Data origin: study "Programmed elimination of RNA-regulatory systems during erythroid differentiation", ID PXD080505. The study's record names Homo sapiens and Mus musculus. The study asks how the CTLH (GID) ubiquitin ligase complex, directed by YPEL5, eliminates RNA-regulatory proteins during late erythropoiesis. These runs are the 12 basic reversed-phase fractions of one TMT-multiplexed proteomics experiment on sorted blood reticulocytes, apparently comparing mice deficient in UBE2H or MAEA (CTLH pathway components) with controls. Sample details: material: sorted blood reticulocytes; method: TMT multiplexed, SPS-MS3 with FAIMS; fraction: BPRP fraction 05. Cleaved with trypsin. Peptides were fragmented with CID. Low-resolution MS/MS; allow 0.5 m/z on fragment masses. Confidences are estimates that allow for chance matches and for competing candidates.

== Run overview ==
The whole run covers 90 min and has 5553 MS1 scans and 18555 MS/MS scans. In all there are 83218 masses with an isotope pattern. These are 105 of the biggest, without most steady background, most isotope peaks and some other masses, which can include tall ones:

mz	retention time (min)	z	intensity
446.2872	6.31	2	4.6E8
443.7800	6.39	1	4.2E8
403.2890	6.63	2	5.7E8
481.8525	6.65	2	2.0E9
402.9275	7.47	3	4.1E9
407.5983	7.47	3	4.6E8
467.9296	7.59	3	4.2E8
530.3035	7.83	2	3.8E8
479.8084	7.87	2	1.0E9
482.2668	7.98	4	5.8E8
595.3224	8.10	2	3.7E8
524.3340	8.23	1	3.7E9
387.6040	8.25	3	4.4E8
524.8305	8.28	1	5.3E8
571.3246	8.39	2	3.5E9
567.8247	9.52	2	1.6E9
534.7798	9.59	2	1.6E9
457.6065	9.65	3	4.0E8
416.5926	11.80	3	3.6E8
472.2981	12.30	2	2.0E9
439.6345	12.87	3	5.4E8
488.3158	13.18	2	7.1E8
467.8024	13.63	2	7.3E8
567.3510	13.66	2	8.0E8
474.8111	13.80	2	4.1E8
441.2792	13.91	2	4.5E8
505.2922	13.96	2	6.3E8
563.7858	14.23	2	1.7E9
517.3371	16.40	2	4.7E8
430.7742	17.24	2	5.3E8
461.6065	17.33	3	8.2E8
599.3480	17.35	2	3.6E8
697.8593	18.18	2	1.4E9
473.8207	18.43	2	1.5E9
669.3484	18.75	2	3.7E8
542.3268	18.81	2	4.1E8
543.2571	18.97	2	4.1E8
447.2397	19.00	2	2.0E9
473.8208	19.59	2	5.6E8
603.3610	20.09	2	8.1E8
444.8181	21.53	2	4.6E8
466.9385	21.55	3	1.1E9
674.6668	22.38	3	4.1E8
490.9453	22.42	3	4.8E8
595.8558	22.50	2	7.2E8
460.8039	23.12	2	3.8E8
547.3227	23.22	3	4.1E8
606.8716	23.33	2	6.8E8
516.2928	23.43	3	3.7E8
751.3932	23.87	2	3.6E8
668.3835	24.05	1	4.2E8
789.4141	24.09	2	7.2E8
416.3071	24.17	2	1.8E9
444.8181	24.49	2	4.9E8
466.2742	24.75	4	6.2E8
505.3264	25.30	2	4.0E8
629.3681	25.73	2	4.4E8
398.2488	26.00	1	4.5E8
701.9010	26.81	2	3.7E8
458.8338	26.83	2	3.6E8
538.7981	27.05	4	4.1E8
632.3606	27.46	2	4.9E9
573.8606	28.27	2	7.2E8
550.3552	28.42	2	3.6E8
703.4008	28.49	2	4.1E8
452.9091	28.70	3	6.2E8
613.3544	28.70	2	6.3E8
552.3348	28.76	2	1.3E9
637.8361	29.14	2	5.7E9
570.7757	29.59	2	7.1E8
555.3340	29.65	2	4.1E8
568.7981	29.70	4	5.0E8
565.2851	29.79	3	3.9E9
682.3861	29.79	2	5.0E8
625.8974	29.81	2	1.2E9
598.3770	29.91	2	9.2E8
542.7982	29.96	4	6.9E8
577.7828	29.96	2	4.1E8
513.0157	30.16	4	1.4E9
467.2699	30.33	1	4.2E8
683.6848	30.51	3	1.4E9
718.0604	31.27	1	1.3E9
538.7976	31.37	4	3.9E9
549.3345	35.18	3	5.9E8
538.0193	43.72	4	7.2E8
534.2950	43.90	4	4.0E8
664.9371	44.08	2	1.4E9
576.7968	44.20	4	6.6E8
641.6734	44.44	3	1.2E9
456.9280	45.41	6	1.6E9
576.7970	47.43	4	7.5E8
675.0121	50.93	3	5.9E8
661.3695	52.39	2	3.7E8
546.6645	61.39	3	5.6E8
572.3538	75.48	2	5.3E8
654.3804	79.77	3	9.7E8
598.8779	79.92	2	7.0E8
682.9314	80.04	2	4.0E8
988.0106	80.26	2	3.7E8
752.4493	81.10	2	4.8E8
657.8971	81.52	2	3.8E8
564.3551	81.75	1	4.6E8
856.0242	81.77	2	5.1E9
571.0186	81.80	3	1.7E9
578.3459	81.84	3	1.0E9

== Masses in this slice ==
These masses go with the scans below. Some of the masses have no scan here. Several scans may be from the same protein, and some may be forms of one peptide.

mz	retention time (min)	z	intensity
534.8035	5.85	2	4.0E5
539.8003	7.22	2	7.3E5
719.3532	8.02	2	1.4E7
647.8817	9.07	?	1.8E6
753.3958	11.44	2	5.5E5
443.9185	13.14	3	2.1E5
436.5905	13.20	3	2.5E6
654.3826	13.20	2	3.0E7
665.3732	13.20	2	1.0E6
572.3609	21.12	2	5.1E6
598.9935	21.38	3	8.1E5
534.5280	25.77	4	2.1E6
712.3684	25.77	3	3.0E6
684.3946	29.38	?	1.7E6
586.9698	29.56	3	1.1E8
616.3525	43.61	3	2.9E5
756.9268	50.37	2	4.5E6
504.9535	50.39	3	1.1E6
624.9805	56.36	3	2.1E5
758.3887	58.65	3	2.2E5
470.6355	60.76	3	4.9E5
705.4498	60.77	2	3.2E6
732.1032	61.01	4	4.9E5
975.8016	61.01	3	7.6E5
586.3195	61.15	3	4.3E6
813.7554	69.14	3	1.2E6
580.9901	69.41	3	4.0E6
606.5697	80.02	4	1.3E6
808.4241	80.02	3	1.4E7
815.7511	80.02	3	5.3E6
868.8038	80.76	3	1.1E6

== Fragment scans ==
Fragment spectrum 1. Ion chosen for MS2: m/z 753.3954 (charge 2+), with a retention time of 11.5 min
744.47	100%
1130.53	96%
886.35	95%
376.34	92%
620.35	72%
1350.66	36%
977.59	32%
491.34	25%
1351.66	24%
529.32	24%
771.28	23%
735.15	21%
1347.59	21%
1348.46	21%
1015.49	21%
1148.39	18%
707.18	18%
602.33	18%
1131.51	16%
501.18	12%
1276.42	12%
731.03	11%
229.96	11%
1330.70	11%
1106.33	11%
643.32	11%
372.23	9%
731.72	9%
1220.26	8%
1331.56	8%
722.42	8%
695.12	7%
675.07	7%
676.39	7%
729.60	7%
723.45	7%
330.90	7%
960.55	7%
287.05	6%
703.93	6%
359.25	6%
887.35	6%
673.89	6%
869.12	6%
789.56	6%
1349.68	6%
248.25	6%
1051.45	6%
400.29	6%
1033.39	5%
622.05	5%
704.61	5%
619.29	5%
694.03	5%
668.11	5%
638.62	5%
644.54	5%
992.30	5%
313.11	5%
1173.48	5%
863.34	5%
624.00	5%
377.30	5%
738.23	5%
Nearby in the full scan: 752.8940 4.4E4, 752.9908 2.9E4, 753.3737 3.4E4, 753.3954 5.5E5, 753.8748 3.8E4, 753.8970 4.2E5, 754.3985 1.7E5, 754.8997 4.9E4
Rank 1: [TMT6plex]-GLENQDEDK[TMT6plex] [0.99]
Assigned peaks: b1+ 287.05, a2+ 372.23, y1+ 376.34, y1+ isotope 377.30, b2+ 400.29, y2+ 491.34, a3+ 501.18, b3+ 529.32, y3-H2O+ 602.33, y3+ 620.35, b4+ 643.32, y4+ 735.15, p-H2O++ 744.47, b5+ 771.28, y5+ 863.34, b6+ 886.35, b6+ isotope 887.35, y6-NH3+ 960.55, y6+ 977.59, b7+ 1015.49, y7+ 1106.33, b8+ 1130.53, b8+ isotope 1131.51

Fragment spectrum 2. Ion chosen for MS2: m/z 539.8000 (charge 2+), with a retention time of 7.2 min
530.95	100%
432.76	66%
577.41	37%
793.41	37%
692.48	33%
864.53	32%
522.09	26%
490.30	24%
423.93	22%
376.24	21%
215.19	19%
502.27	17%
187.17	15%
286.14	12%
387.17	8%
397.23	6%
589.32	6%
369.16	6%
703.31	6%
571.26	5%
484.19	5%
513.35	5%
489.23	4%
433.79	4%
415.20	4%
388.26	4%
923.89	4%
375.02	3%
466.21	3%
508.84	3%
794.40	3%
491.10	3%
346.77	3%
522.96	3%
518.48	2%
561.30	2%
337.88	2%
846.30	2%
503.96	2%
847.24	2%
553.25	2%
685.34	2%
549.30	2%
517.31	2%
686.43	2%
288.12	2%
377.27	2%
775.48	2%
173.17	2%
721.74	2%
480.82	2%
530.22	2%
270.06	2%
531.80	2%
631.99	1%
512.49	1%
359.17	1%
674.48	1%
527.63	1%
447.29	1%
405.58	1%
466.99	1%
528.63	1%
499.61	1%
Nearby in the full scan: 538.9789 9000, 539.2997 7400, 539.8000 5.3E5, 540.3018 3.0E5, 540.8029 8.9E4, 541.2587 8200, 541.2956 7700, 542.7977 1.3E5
Rank 1: TLATDSNK[TMT6plex] [0.99]
Assigned peaks: a2+ 187.17, b2+ 215.19, b3+ 286.14, y4++ 346.77, b4-H2O+ 369.16, y1+ 376.24, y1+ isotope 377.27, b4+ 387.17, y5++ 397.23, y6-H2O++ 423.93, y6++ 432.76, b5-H2O+ 484.19, y7++ 489.23, y2+ 490.30, b5+ 502.27, p-H2O++ 530.95, a6+ 561.30, b6-H2O+ 571.26, y3+ 577.41, b6+ 589.32, b7-H2O+ 685.34, y4+ 692.48, b7+ 703.31, y5+ 793.41, y5+ isotope 794.40, y6+ 864.53

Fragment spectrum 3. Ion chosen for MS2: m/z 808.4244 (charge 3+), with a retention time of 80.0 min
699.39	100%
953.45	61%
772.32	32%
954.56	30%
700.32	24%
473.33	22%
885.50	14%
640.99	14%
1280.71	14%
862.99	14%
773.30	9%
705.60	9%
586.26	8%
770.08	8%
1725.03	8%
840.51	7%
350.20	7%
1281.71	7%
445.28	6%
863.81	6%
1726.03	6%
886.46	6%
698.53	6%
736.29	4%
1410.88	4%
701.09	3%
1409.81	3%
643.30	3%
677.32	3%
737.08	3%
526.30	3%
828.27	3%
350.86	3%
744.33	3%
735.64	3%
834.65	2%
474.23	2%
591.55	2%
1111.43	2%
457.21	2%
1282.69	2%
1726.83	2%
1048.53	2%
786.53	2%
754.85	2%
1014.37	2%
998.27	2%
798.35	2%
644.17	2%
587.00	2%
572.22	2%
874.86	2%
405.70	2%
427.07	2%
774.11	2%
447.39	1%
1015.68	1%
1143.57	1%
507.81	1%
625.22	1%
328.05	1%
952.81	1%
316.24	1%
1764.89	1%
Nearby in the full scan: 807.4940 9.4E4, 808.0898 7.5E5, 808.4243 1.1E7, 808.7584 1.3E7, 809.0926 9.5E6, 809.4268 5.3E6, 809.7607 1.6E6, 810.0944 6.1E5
Rank 1: [TMT6plex]-GLNYYLPMVEEGEPEPK[TMT6plex] [0.99]
Assigned peaks: y4++ 350.20, y2+ 473.33, y2+ isotope 474.23, b8++ 591.55, b9++ 640.99, b4+ 677.32, y4+ 699.39, y4+ isotope 700.32, b10++ 705.60, b11++ 770.08, b5+ 840.51, b13++ 862.99, y6+ 885.50, y6+ isotope 886.46, b6+ 953.45, b6+ isotope 954.56, y8+ 1143.57, b9+ 1280.71, b9+ isotope 1281.71, b10+ 1409.81

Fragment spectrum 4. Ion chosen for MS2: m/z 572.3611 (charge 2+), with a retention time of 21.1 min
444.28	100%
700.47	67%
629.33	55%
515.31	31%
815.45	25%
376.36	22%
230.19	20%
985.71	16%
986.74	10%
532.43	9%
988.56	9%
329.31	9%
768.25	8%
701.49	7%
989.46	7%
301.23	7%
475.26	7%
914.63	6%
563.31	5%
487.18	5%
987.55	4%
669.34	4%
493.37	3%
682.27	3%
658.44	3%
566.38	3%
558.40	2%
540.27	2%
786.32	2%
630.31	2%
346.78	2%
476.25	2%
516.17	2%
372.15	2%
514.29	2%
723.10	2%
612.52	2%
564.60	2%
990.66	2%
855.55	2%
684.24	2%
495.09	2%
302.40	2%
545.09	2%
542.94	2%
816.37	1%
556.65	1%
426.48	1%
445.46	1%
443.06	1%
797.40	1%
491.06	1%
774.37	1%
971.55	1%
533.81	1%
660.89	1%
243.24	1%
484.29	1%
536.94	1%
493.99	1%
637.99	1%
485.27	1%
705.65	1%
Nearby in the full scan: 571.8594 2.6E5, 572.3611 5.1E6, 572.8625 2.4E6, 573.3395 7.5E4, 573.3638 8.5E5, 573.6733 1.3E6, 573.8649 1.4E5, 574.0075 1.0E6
Rank 1: [TMT6plex]-VDAPGVK[TMT6plex] [0.99]
Assigned peaks: a1+ 301.23, b1+ 329.31, y1+ 376.36, b2+ 444.28, b2+ isotope 445.46, y2+ 475.26, y2+ isotope 476.25, a3+ 487.18, b3+ 515.31, b3+ isotope 516.17, y3+ 532.43, p-H2O++ 563.31, y4+ 629.33, y4+ isotope 630.31, b5+ 669.34, y5+ 700.47, y5+ isotope 701.49, y6+ 815.45, y6+ isotope 816.37

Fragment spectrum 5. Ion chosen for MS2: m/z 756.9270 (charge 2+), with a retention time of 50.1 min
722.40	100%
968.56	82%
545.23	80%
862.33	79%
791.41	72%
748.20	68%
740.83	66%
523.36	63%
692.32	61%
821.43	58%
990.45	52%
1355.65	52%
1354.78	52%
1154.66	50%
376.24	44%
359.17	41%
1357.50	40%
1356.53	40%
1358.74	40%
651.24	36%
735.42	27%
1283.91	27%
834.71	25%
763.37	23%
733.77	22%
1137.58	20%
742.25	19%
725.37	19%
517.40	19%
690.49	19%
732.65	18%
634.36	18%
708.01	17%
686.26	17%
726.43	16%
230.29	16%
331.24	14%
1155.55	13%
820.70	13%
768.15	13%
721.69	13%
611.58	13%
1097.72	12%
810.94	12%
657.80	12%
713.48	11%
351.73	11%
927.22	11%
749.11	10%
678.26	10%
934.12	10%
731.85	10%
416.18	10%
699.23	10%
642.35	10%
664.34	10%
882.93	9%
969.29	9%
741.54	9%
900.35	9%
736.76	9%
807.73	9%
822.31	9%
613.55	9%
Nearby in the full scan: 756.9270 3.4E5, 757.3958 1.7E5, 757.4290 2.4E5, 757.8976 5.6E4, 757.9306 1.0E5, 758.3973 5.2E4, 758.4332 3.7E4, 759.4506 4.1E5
Rank 1: [TMT6plex]-EGEFVAQFK[TMT6plex] [0.99]
Assigned peaks: a1+ 331.24, b1+ 359.17, y1+ 376.24, b2+ 416.18, y2+ 523.36, b3+ 545.23, y3-NH3+ 634.36, y3+ 651.24, a4+ 664.34, b4+ 692.32, y4+ 722.40, p-H2O++ 748.20, a5+ 763.37, b5+ 791.41, y5+ 821.43, y5+ isotope 822.31, b6+ 862.33, y6+ 968.56, b7+ 990.45, y7+ 1097.72, b8+ 1137.58, y8+ 1154.66, y8+ isotope 1155.55

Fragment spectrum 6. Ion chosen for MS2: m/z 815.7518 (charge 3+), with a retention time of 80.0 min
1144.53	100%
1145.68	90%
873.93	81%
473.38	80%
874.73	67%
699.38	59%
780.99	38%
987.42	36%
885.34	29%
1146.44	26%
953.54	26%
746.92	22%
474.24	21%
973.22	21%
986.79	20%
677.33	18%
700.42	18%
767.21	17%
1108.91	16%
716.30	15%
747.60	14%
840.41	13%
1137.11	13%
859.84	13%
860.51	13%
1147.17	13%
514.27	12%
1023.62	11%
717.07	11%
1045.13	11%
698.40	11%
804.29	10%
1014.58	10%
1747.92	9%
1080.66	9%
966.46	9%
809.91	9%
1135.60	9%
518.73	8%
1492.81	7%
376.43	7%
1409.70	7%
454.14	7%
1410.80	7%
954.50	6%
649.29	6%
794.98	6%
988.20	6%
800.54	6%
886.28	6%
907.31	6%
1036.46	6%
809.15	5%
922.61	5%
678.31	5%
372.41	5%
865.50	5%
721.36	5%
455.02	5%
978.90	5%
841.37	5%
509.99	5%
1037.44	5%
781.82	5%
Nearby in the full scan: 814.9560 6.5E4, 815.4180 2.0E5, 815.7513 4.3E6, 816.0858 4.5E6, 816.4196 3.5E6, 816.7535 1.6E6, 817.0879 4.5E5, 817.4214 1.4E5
Rank 1: not identified

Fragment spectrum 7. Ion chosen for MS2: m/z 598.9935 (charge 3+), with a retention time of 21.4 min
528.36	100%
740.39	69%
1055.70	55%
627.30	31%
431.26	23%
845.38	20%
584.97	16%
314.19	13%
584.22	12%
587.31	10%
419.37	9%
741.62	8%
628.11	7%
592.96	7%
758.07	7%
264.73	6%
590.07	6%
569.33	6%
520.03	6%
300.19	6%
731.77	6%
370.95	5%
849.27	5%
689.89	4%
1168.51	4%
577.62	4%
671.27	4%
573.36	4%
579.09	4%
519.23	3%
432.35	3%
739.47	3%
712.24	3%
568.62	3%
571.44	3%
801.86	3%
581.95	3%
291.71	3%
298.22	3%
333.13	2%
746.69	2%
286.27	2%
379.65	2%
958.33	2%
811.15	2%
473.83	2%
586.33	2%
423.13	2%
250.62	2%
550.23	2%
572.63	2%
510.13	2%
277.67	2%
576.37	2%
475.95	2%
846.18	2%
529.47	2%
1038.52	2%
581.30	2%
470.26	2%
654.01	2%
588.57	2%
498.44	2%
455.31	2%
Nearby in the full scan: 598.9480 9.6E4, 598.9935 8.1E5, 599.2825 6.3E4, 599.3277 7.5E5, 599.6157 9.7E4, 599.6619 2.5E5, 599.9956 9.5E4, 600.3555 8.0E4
Rank 1: [TMT6plex]-SNPVIPISSSNHSAR [0.99]
Assigned peaks: b4++ or y9-H2O+++ 314.19, y3+ 333.13, y7++ 379.65, b6++ 419.37, b2+ 431.26, b2+ isotope 432.35, y10++ 528.36, y5+ 584.22, y11++ 584.97, b4+ 627.30, b4+ isotope 628.11, y6+ 671.27, b5+ 740.39, y8+ 845.38, y8+ isotope 846.18, y9+ 958.33, y11+ 1168.51

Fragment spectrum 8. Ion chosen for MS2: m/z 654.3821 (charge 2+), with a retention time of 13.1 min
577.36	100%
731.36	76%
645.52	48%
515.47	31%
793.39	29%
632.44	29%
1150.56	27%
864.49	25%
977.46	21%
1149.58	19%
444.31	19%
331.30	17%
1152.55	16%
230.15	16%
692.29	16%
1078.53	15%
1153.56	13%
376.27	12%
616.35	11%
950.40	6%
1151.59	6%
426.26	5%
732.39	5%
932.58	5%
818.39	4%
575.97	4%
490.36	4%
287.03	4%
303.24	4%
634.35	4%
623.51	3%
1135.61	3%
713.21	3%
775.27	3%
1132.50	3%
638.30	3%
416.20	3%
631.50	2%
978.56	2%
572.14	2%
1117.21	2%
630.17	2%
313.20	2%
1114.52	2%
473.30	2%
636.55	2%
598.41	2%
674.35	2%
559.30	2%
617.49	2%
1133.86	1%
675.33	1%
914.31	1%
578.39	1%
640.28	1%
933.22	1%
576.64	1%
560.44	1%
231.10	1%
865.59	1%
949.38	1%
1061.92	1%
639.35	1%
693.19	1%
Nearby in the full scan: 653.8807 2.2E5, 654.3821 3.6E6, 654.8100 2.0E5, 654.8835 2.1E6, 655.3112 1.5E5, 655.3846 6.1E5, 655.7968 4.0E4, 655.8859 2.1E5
Relative to scan 2, the neutral mass is about 229.16 Da heavier. Shared peaks include scan 2's y1+, y2+, y3+, y4+, y5+ and y6+. Moved by the same mass: that scan's b2+ to 444.31, b3+ to 515.47, b4+ to 616.35, b5+ to 731.36, b6+ to 818.39.
Rank 1: [TMT6plex]-TLATDSNK[TMT6plex] [0.99]
Assigned peaks: a1+ 303.24, b1+ 331.30, y1+ 376.27, a2+ 416.20, b2-H2O+ 426.26, b2+ 444.31, y2-NH3+ 473.30, y2+ 490.36, b3+ 515.47, y3+ 577.36, y3+ isotope 578.39, b4-H2O+ 598.41, b4+ 616.35, b4+ isotope 617.49, p-H2O++ 645.52, y4+ 692.29, y4+ isotope 693.19, b5+ 731.36, b5+ isotope 732.39, y5+ 793.39, b6+ 818.39, y6+ 864.49, y6+ isotope 865.59, b7+ 932.58, y7+ 977.46, y7+ isotope 978.56

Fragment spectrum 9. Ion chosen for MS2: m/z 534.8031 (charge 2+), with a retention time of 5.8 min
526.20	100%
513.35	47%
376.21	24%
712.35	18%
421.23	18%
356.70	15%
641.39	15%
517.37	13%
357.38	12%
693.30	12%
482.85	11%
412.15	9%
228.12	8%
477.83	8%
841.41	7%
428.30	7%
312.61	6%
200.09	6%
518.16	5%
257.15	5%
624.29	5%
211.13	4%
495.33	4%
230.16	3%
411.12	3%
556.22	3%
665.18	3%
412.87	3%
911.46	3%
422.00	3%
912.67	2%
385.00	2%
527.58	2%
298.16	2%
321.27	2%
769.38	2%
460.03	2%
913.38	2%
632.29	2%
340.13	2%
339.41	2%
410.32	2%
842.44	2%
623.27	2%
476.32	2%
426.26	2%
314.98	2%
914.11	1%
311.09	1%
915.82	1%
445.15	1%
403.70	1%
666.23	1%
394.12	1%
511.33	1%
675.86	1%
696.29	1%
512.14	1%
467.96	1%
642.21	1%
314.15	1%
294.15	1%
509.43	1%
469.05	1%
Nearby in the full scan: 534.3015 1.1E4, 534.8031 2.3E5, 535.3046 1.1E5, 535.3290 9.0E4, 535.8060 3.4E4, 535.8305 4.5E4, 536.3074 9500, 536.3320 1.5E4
Rank 1: NLEAQHK[TMT6plex] [0.99]
Assigned peaks: a2+ 200.09, b2-NH3+ 211.13, b2+ 228.12, y4++ 356.70, y1+ 376.21, b4-NH3+ 411.12, y5-H2O++ 412.15, y5++ 421.23, b4+ 428.30, y6++ 477.83, y2-H2O+ 495.33, y2+ 513.35, p-H2O++ 526.20, b5+ 556.22, y3-NH3+ 624.29, y3+ 641.39, y3+ isotope 642.21, b6+ 693.30, y4+ 712.35, y5+ 841.41, y5+ isotope 842.44

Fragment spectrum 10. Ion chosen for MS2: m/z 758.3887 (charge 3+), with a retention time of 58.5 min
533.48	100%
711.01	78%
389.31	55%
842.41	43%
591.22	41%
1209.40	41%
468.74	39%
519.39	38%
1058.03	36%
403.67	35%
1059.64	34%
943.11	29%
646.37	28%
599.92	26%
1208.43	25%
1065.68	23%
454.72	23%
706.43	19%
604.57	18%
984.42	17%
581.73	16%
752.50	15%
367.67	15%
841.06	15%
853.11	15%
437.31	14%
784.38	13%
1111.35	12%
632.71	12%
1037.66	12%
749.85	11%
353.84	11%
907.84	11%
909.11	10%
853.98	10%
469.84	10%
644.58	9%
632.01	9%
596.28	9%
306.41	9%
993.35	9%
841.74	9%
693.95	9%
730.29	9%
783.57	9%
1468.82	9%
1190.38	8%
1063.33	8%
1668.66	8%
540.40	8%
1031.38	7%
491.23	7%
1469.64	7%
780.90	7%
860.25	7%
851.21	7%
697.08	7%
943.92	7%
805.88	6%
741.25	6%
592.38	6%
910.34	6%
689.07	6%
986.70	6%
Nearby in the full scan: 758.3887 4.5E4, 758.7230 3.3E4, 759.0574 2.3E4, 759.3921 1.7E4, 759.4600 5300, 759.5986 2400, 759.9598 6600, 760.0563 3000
Rank 1: [TMT6plex]-K[TMT6plex]FAMEPEEFDSDTLR [0.99]
Assigned peaks: y6++ 353.84, b2++ 367.67, y3+ 389.31, b3++ 403.67, b4++ 468.74, b5++ 533.48, b6++ 581.73, y5+ 591.22, y5+ isotope 592.38, y10++ 604.57, b7++ 646.37, y6+ or a2+ 706.43, b8++ 711.01, p-H2O+++ 752.50, b9++ 784.38, b10++ 842.41, b12++ 943.11, b13-H2O++ 984.42, b13++ 993.35, a5+ 1037.66, b5+ 1065.68, y9+ 1111.35, y10+ 1208.43, y12+ 1468.82, y12+ isotope 1469.64, y14-H2O+ 1668.66

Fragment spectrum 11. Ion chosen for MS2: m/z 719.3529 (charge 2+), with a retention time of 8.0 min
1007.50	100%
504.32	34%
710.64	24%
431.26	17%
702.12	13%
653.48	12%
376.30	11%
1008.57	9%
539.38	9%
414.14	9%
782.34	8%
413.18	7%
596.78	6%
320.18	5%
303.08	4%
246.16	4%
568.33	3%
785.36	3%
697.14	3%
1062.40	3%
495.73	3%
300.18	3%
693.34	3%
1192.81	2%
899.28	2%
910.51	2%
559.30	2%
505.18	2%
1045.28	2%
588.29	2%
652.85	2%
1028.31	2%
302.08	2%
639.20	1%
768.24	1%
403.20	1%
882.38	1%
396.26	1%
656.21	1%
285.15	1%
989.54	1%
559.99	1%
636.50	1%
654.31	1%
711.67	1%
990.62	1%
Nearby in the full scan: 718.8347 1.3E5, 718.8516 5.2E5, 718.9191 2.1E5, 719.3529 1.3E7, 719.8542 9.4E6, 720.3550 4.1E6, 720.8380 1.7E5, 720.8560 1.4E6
Rank 1: MNGQPQENYK[TMT6plex] [0.99]
Assigned peaks: b2+ 246.16, b3+ 303.08, y1+ 376.30, b4-H2O+ 413.18, b4-NH3+ 414.14, b4+ 431.26, y6++ 504.32, y2+ 539.38, y7-H2O++ 559.30, y7++ 568.33, y8++ 596.78, y3+ 653.48, y3+ isotope 654.31, p-H2O++ 710.64, y4+ 782.34, b7+ 785.36, b8+ 899.28, y5+ 910.51, y6+ 1007.50, y6+ isotope 1008.57, b9-NH3+ 1045.28, b9+ 1062.40, y8+ 1192.81

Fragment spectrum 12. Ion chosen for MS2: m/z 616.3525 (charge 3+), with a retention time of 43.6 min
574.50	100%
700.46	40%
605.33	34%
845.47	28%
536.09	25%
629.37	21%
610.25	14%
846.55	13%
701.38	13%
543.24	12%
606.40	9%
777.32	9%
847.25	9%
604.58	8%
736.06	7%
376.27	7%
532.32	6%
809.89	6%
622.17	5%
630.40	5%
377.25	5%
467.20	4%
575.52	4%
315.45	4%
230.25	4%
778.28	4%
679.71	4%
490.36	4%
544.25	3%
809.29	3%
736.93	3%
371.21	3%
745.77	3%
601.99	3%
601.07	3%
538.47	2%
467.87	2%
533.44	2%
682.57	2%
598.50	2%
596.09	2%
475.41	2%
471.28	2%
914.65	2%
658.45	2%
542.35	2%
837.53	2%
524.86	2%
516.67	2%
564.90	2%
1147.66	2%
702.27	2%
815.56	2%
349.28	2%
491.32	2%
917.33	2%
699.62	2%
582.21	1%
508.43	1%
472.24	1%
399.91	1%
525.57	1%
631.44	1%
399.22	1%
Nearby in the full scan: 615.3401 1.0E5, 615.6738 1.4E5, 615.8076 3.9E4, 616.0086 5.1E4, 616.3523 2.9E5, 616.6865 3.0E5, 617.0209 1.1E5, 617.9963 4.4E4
Relative to scan 4, this peptide measures about 703.33 Da heavier. The peaks in common include scan 4's y1+, y2+, y3+, y4+ and y5+.
Rank 1: [TMT6plex]-FIDGDRVDAPGVK[TMT6plex] [0.99]
Assigned peaks: y1+ 376.27, b1+ 377.25, b6++ 467.20, y2+ 475.41, b2+ 490.36, b2+ isotope 491.32, y3+ 532.32, y3+ isotope 533.44, y8++ 536.09, b8++ 574.50, b3+ 605.33, b3+ isotope 606.40, y4+ 629.37, y4+ isotope 630.40, b10++ 658.45, y5+ 700.46, y5+ isotope 701.38, y12++ 736.06, b5+ 777.32, b5+ isotope 778.28, y7+ 914.65

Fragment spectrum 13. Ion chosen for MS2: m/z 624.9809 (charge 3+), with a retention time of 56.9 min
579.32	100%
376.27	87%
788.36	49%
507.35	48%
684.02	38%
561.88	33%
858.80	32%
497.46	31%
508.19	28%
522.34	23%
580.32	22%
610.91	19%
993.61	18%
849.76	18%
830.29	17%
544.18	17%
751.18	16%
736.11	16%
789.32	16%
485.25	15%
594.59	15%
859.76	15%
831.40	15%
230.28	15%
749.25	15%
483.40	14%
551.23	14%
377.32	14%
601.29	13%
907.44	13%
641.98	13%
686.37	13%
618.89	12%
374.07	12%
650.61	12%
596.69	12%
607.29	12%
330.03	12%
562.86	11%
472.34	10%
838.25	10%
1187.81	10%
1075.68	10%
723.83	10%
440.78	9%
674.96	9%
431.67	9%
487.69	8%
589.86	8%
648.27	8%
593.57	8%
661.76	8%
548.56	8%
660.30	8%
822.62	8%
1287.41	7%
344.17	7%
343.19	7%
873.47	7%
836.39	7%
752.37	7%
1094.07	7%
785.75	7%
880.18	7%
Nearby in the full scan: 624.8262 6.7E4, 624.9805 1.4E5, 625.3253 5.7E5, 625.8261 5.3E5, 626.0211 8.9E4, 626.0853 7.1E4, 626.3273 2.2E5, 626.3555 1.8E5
Rank 1: [TMT6plex]-AFMPPGYEEDMK[TMT6plex] [0.99]
Assigned peaks: y1+ 376.27, y1+ isotope 377.32, y5++ 440.78, b7++ 497.46, y2+ 507.35, y6++ 522.34, a3+ or y7++ 551.23, b8++ 561.88, b3+ 579.32, b3+ isotope 580.32, y9++ or a4+ 648.27, b10-H2O++ 674.96, b10++ 684.02, b11++ 749.25, y4+ 751.18, y4+ isotope 752.37, b6+ 830.29, y5+ 880.18, b7+ 993.61

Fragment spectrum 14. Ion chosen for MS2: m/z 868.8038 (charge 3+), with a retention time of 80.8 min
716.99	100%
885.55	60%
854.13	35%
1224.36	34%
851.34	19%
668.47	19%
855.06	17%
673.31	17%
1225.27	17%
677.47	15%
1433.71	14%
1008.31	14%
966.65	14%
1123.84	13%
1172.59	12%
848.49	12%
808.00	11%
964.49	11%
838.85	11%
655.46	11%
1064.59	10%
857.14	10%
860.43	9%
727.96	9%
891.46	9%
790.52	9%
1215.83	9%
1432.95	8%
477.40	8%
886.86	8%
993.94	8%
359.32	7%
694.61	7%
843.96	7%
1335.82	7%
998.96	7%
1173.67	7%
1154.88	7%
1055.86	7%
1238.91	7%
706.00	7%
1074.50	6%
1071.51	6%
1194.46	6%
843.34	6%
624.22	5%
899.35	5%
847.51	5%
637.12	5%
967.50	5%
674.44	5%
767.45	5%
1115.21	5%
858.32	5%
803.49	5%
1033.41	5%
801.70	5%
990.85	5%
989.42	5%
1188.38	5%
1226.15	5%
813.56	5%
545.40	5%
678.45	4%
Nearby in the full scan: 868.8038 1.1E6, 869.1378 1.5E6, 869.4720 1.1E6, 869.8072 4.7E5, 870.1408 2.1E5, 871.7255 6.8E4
Rank 1: [TMT6plex]-EVSQPDWTPPPEVTLSLTK[TMT6plex] with a sodium ion in place of a proton (+21.982 Da) (unlocalised) [0.90]
Assigned peaks: y2+ 477.40, b3+ 545.40, b4-H2O+ 655.46, y10++ 668.47, b4+ 673.31, b4+ isotope 674.44, y4+ 677.47, y4+ isotope 678.45, y11++ 716.99, y12++ 767.45, y5+ 790.52, b12++ 808.00, b13-H2O++ 848.49, y13++ 860.43, b6+ 885.55, y6+ 891.46, b15++ 964.49, y15++ 966.65, y7+ 990.85, b16-H2O++ 998.96, b16++ 1008.31, b17++ 1064.59, b7+ 1071.51, y18++ 1123.84, b8+ 1172.59, b8+ isotope 1173.67, y9+ 1238.91, y10+ 1335.82, y11+ 1432.95

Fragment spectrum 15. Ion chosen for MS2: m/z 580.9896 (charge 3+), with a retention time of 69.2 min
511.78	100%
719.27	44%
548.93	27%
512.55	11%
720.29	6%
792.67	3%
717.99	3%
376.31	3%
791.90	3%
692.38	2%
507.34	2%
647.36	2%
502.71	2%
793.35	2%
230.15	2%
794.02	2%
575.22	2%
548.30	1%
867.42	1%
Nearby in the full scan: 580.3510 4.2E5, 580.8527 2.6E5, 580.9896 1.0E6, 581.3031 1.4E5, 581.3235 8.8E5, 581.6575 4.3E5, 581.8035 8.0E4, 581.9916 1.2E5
Rank 1: [TMT6plex]-NYPDPVSIIDK[TMT6plex] plus a sodium ion in place of a proton (+21.982 Da), site not determined [0.30]
Assigned peaks: y1+ 376.31, b2+ 507.34, y7++ 511.78, b4+ 719.27, b4+ isotope 720.29

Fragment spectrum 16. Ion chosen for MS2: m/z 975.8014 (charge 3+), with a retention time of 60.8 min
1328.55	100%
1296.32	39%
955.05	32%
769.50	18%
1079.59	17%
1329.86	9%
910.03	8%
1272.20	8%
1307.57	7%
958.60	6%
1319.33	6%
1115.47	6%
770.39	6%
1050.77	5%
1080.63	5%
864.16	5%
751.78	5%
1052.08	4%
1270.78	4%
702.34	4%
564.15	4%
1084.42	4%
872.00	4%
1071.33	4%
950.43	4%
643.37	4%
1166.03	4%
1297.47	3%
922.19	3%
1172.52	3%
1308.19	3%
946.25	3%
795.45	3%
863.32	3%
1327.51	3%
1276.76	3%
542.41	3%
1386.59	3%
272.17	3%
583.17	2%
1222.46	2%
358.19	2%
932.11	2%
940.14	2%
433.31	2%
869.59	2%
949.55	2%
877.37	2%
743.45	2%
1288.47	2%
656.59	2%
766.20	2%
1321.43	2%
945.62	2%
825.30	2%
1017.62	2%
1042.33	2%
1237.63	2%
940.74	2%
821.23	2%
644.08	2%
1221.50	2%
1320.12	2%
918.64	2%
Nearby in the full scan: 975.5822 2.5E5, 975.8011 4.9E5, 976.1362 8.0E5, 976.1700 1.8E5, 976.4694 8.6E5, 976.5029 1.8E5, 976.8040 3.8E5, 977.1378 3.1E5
Rank 1: [TMT6plex]-QALTPEQVSFC[Carbamidomethyl]TIHMQQYM[Oxidation]DPR [0.85]
Assigned peaks: y2+ 272.17, b1+ 358.19, b3+ 542.41, b4+ 643.37, b6+ 869.59, y13++ 872.00, b8-NH3+ 1079.59, b8-NH3+ isotope 1080.63, y8+ 1084.42, y9+ 1221.50

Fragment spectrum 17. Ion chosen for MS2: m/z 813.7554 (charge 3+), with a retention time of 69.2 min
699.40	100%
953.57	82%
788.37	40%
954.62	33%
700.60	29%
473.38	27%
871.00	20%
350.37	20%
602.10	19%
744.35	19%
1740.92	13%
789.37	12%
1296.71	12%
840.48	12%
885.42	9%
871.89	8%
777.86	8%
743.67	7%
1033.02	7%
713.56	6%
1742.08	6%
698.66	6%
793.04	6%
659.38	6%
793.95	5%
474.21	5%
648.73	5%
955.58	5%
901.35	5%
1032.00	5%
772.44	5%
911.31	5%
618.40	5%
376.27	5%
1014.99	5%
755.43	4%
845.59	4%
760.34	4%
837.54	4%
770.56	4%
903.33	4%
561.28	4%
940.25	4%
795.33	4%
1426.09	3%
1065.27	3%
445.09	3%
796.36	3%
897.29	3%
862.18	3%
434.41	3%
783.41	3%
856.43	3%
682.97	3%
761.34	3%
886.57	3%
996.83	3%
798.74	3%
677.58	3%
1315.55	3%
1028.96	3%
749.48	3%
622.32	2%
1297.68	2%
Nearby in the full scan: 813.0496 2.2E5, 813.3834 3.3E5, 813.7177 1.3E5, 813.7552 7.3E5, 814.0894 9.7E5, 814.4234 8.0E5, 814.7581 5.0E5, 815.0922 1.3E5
Against scan 3, the neutral mass is about 15.99 Da heavier. Recurring here: scan 3's b5+, b6+, y2+, y4+, y4++ and y6+. Shifted by that mass, divided by the ion's charge: that scan's b9+ to 1296.71, b10++ to 713.56, b11++ to 777.86, b13++ to 871.00.
Rank 1: [TMT6plex]-GLNYYLPM[Oxidation]VEEGEPEPK[TMT6plex] [0.99]
Assigned peaks: y4++ 350.37, y1+ 376.27, y2+ 473.38, y2+ isotope 474.21, b4-H2O+ 659.38, y4+ 699.40, y4+ isotope 700.60, b10++ 713.56, y11++ 744.35, b11++ 777.86, b5+ 840.48, b13++ 871.00, y6+ 885.42, y6+ isotope 886.57, b6+ 953.57, b6+ isotope 954.62, b9+ 1296.71, b9+ isotope 1297.68, b13+ 1740.92, b13+ isotope 1742.08

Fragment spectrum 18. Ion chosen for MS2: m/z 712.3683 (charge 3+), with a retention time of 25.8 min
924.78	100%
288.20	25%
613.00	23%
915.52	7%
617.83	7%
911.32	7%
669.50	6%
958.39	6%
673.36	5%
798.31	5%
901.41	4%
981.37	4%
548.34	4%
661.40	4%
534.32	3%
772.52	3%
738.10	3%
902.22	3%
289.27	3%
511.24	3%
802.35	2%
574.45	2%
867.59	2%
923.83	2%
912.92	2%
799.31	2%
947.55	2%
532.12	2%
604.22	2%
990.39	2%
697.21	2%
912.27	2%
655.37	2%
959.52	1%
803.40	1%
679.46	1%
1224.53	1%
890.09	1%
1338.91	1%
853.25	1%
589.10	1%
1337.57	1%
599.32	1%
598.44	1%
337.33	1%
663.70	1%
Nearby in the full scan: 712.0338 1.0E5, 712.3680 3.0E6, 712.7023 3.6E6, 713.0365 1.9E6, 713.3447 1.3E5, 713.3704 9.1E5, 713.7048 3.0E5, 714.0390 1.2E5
Rank 1: [TMT6plex]-SGSIVVEGHELHEEDIR [0.99]
Assigned peaks: y2+ 288.20, b9++ 548.34, b4+ 574.45, b10++ 613.00, y10++ 617.83, y5+ 661.40, b11++ 669.50, b5+ 673.36, b12++ 738.10, b6+ 772.52, y6+ 798.31, y6+ isotope 799.31, b13++ 802.35, b7+ 901.41, b7+ isotope 902.22, y7+ 911.32, y7+ isotope 912.27, b15-H2O++ 915.52, b15++ 924.78, b8+ 958.39, b8+ isotope 959.52

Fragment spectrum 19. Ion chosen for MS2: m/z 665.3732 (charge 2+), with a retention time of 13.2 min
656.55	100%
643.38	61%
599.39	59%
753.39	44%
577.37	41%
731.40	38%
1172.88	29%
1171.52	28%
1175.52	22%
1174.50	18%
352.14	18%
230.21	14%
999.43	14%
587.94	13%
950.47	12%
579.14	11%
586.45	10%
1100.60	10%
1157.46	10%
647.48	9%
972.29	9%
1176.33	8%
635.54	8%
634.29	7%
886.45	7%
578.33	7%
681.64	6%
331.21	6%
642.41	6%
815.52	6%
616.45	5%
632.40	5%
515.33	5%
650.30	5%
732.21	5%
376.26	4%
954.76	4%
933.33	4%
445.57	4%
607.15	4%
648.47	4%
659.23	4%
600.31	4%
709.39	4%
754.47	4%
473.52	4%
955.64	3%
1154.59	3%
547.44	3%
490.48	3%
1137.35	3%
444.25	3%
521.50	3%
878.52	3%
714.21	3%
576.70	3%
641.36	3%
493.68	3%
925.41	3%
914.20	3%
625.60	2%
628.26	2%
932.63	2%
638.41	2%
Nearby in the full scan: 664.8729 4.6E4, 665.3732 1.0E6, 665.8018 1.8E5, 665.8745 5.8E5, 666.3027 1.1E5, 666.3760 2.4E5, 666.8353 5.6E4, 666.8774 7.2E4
Against scan 8, the neutral mass is about 21.98 Da heavier. Recurring here: scan 8's b1+, b2+, b3+, b4+, y1+, y2+ and y3+. Moved by the same mass: scan 8's b5+ to 753.39, y4+ to 714.21, y5+ to 815.52, y6+ to 886.45, y7+ to 999.43.
Rank 1: [TMT6plex]-TLATDSNK[TMT6plex] with a sodium ion in place of a proton (+21.982 Da) (unlocalised) [0.90]
Assigned peaks: b1+ 331.21, y1+ 376.26, b2+ 444.25, y2+ 490.48, b3+ 515.33, y3+ 577.37, y3+ isotope 578.33, b4+ 616.45, p-H2O++ 656.55, y4+ 714.21, b5+ 753.39, b5+ isotope 754.47, y5+ 815.52, y6+ 886.45, y7+ 999.43

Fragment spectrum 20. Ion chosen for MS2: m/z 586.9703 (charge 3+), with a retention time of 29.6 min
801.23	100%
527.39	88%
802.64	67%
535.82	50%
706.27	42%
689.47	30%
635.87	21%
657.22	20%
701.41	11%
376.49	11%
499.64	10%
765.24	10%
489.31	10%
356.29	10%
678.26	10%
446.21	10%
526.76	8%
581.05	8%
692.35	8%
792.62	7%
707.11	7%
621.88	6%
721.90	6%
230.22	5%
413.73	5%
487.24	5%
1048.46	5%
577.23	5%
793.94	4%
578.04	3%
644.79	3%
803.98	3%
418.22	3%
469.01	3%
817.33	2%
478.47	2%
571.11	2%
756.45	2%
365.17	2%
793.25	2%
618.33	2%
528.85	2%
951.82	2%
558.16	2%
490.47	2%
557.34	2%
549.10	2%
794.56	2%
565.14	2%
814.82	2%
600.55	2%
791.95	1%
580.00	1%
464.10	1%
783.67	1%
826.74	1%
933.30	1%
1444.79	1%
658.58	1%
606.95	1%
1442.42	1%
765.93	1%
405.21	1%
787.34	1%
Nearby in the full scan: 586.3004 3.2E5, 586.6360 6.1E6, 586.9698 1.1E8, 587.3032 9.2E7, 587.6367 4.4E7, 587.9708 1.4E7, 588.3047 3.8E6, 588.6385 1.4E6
Rank 1: [TMT6plex]-SEMEVQDAELK[TMT6plex] with a sodium ion in place of a proton (+21.982 Da) (unlocalised) [0.90]
Assigned peaks: y5++ 413.73, a2+ 418.22, b2+ 446.21, y2+ 489.31, y2+ isotope 490.47, b7-H2O++ 526.76, y7++ 527.39, b7++ 535.82, b8++ 571.11, b3+ 577.23, p-H2O+++ 581.05, y3+ 618.33, b9++ 635.87, y9++ 657.22, a4+ 678.26, y4+ 689.47, b10++ 692.35, b4+ 706.27, b4+ isotope 707.11, y10++ 721.90

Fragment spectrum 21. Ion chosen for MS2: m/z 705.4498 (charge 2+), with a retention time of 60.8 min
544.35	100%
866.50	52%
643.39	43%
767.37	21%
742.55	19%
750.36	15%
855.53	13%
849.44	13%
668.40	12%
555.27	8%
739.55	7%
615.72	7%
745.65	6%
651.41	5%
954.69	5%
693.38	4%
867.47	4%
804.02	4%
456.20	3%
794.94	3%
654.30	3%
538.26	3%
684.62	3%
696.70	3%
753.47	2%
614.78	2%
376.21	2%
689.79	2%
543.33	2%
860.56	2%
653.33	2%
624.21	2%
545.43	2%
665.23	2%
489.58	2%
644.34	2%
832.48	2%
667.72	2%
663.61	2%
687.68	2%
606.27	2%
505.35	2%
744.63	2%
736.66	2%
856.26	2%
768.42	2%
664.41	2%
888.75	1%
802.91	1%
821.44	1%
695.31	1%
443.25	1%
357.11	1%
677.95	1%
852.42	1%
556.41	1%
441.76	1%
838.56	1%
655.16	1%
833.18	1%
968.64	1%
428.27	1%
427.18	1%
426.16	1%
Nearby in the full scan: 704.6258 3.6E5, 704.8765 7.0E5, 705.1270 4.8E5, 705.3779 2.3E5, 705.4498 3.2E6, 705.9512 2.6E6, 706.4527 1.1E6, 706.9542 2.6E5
Rank 1: IENVVLVVPAK[TMT6plex] [0.99]
Assigned peaks: y1+ 376.21, b4+ 456.20, b5-NH3+ 538.26, y3+ 544.35, y3+ isotope 545.43, b5+ 555.27, b5+ isotope 556.41, y4+ 643.39, y4+ isotope 644.34, b6-NH3+ 651.41, b6+ 668.40, y5+ 742.55, b7-NH3+ 750.36, b7+ 767.37, b7+ isotope 768.42, b8-NH3+ 849.44, y6+ 855.53, b8+ 866.50, b8+ isotope 867.47, y7+ 954.69

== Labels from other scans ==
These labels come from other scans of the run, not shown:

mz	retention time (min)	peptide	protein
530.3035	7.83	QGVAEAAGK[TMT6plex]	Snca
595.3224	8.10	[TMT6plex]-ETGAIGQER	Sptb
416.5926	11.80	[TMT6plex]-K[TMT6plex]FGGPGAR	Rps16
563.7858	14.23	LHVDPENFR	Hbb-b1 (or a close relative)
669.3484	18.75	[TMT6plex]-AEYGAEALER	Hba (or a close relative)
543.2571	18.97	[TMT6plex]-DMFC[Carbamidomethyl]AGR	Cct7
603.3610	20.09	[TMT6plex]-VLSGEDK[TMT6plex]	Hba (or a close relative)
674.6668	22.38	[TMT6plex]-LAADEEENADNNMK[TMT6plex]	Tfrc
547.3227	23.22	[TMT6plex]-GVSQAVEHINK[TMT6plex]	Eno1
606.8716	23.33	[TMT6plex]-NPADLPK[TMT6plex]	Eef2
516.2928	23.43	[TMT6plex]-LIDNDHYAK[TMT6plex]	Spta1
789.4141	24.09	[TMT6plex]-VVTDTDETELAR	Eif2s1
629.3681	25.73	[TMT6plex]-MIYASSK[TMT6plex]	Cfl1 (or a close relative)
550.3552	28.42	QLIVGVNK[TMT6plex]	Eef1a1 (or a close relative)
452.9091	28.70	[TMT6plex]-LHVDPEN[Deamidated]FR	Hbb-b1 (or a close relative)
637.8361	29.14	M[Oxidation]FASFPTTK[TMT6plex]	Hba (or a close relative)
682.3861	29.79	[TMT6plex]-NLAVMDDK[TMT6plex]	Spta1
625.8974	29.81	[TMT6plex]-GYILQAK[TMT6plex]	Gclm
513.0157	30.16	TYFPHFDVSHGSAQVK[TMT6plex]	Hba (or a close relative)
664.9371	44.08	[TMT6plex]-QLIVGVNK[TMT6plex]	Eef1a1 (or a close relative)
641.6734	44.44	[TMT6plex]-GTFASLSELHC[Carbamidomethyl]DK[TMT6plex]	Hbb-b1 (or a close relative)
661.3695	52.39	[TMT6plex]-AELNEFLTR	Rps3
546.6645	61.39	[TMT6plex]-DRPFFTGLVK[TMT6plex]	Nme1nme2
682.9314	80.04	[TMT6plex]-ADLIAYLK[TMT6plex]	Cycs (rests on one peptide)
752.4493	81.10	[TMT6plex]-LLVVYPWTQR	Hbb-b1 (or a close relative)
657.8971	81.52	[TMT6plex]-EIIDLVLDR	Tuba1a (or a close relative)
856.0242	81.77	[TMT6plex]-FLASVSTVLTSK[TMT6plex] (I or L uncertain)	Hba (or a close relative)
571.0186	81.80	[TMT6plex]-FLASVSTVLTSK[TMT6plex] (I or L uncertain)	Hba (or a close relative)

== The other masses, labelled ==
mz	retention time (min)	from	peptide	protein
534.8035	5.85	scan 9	NLEAQHK[TMT6plex]	Septin7
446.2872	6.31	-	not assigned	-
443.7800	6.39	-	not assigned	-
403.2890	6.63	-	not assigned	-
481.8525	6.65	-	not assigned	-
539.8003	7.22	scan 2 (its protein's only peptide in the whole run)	TLATDSNK[TMT6plex]	Ifrd2 (rests on one peptide)
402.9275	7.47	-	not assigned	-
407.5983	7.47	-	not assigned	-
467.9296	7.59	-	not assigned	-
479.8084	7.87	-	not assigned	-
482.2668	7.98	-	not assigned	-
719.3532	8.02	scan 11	MNGQPQENYK[TMT6plex]	-
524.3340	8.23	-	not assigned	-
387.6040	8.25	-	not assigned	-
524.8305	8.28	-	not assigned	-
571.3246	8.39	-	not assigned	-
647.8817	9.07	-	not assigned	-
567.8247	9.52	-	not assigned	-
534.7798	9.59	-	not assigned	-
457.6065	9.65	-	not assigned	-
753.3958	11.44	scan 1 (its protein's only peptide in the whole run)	[TMT6plex]-GLENQDEDK[TMT6plex]	Cep97 (rests on one peptide)
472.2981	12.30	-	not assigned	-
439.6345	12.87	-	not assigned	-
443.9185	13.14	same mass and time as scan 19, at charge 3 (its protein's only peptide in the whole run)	[TMT6plex]-TLATDSNK[TMT6plex], carrying a sodium ion in place of a proton (+21.982 Da) at an undetermined site	Ifrd2 (rests on one peptide)
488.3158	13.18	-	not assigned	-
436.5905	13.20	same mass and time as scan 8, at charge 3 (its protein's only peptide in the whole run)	[TMT6plex]-TLATDSNK[TMT6plex]	Ifrd2 (rests on one peptide)
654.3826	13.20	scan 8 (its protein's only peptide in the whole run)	[TMT6plex]-TLATDSNK[TMT6plex]	Ifrd2 (rests on one peptide)
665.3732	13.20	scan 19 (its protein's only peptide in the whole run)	[TMT6plex]-TLATDSNK[TMT6plex] with a sodium ion in place of a proton (+21.982 Da) (unlocalised)	Ifrd2 (rests on one peptide)
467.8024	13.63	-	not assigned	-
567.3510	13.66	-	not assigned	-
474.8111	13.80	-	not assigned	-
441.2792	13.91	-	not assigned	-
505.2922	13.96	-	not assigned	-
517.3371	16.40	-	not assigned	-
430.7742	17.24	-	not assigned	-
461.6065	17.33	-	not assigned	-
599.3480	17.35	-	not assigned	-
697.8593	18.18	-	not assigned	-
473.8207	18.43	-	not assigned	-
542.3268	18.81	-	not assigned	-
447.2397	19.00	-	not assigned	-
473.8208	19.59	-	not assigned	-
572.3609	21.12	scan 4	[TMT6plex]-VDAPGVK[TMT6plex]	Xpnpep1
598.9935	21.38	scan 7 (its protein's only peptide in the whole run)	[TMT6plex]-SNPVIPISSSNHSAR	Cnot4 (rests on one peptide)
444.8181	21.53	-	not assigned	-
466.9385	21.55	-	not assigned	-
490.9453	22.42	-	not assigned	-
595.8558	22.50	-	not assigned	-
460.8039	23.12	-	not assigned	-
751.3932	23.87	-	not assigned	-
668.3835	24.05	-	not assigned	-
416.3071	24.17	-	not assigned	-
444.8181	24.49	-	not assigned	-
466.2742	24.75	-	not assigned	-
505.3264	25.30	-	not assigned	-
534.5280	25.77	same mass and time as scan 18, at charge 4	[TMT6plex]-SGSIVVEGHELHEEDIR	Iars1
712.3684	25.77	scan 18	[TMT6plex]-SGSIVVEGHELHEEDIR	Iars1
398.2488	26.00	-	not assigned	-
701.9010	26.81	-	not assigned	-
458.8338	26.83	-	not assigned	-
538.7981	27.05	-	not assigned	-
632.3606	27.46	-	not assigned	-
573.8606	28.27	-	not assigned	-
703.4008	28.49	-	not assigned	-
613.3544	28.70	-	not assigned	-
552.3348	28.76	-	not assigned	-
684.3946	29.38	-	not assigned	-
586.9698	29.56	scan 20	[TMT6plex]-SEMEVQDAELK[TMT6plex] and a sodium ion in place of a proton (+21.982 Da), position not fixed by the fragments	Pa2g4
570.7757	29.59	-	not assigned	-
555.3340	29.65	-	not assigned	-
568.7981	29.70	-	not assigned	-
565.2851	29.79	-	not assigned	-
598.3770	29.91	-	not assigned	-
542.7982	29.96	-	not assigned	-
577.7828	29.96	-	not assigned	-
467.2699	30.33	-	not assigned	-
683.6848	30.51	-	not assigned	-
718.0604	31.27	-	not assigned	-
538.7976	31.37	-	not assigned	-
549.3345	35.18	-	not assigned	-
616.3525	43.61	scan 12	[TMT6plex]-FIDGDRVDAPGVK[TMT6plex]	Xpnpep1
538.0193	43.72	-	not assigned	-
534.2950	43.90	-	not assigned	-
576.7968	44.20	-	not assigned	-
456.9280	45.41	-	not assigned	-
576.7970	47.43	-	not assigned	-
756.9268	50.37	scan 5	[TMT6plex]-EGEFVAQFK[TMT6plex]	Pa2g4
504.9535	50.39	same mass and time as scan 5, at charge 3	[TMT6plex]-EGEFVAQFK[TMT6plex]	Pa2g4
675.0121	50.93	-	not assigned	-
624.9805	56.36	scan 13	[TMT6plex]-AFMPPGYEEDMK[TMT6plex]	Naa15
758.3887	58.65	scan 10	[TMT6plex]-K[TMT6plex]FAMEPEEFDSDTLR	Pdia4
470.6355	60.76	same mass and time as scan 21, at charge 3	IENVVLVVPAK[TMT6plex]	Xpnpep1
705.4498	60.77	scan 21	IENVVLVVPAK[TMT6plex]	Xpnpep1
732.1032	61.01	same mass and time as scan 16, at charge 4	[TMT6plex]-QALTPEQVSFC[Carbamidomethyl]TIHMQQYM[Oxidation]DPR	Spta1
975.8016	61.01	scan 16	[TMT6plex]-QALTPEQVSFC[Carbamidomethyl]TIHMQQYM[Oxidation]DPR	Spta1
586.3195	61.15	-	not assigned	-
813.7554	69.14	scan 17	[TMT6plex]-GLNYYLPM[Oxidation]VEEGEPEPK[TMT6plex]	Spta1
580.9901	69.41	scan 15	[TMT6plex]-NYPDPVSIIDK[TMT6plex] with a sodium ion in place of a proton (+21.982 Da) (unlocalised) (only a guess)	Iars1, if the peptide is right
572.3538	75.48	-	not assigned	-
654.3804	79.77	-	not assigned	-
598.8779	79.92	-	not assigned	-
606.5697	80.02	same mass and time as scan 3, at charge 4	[TMT6plex]-GLNYYLPMVEEGEPEPK[TMT6plex]	Spta1
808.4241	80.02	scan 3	[TMT6plex]-GLNYYLPMVEEGEPEPK[TMT6plex]	Spta1
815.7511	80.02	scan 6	not assigned	-
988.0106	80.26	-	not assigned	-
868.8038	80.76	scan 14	[TMT6plex]-EVSQPDWTPPPEVTLSLTK[TMT6plex] with a sodium ion in place of a proton (+21.982 Da) (unlocalised)	Pdia4
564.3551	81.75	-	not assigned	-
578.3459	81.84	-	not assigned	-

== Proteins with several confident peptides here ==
- Scans 3, 16 and 17: 2 peptides of Spectrin alpha chain, erythrocytic 1 (Spta1, P08032). These scans cover residues 2298-2314 and 2374-2395 of its 2415 residues.
- Scans 4, 12 and 21: 3 peptides of Xaa-Pro aminopeptidase 1 (Xpnpep1, Q6P1B1). These scans cover residues 236-248 and 536-546 of its 623 residues.
- Scans 5 and 20: 2 peptides of Proliferation-associated protein 2G4 (Pa2g4, P50580). These scans cover residues 312-320 and 345-355 of its 394 residues.
- Scans 10 and 14: 2 peptides of Protein disulfide-isomerase A4 (Pdia4, P08003). These scans cover residues 159-177 and 478-492 of its 638 residues.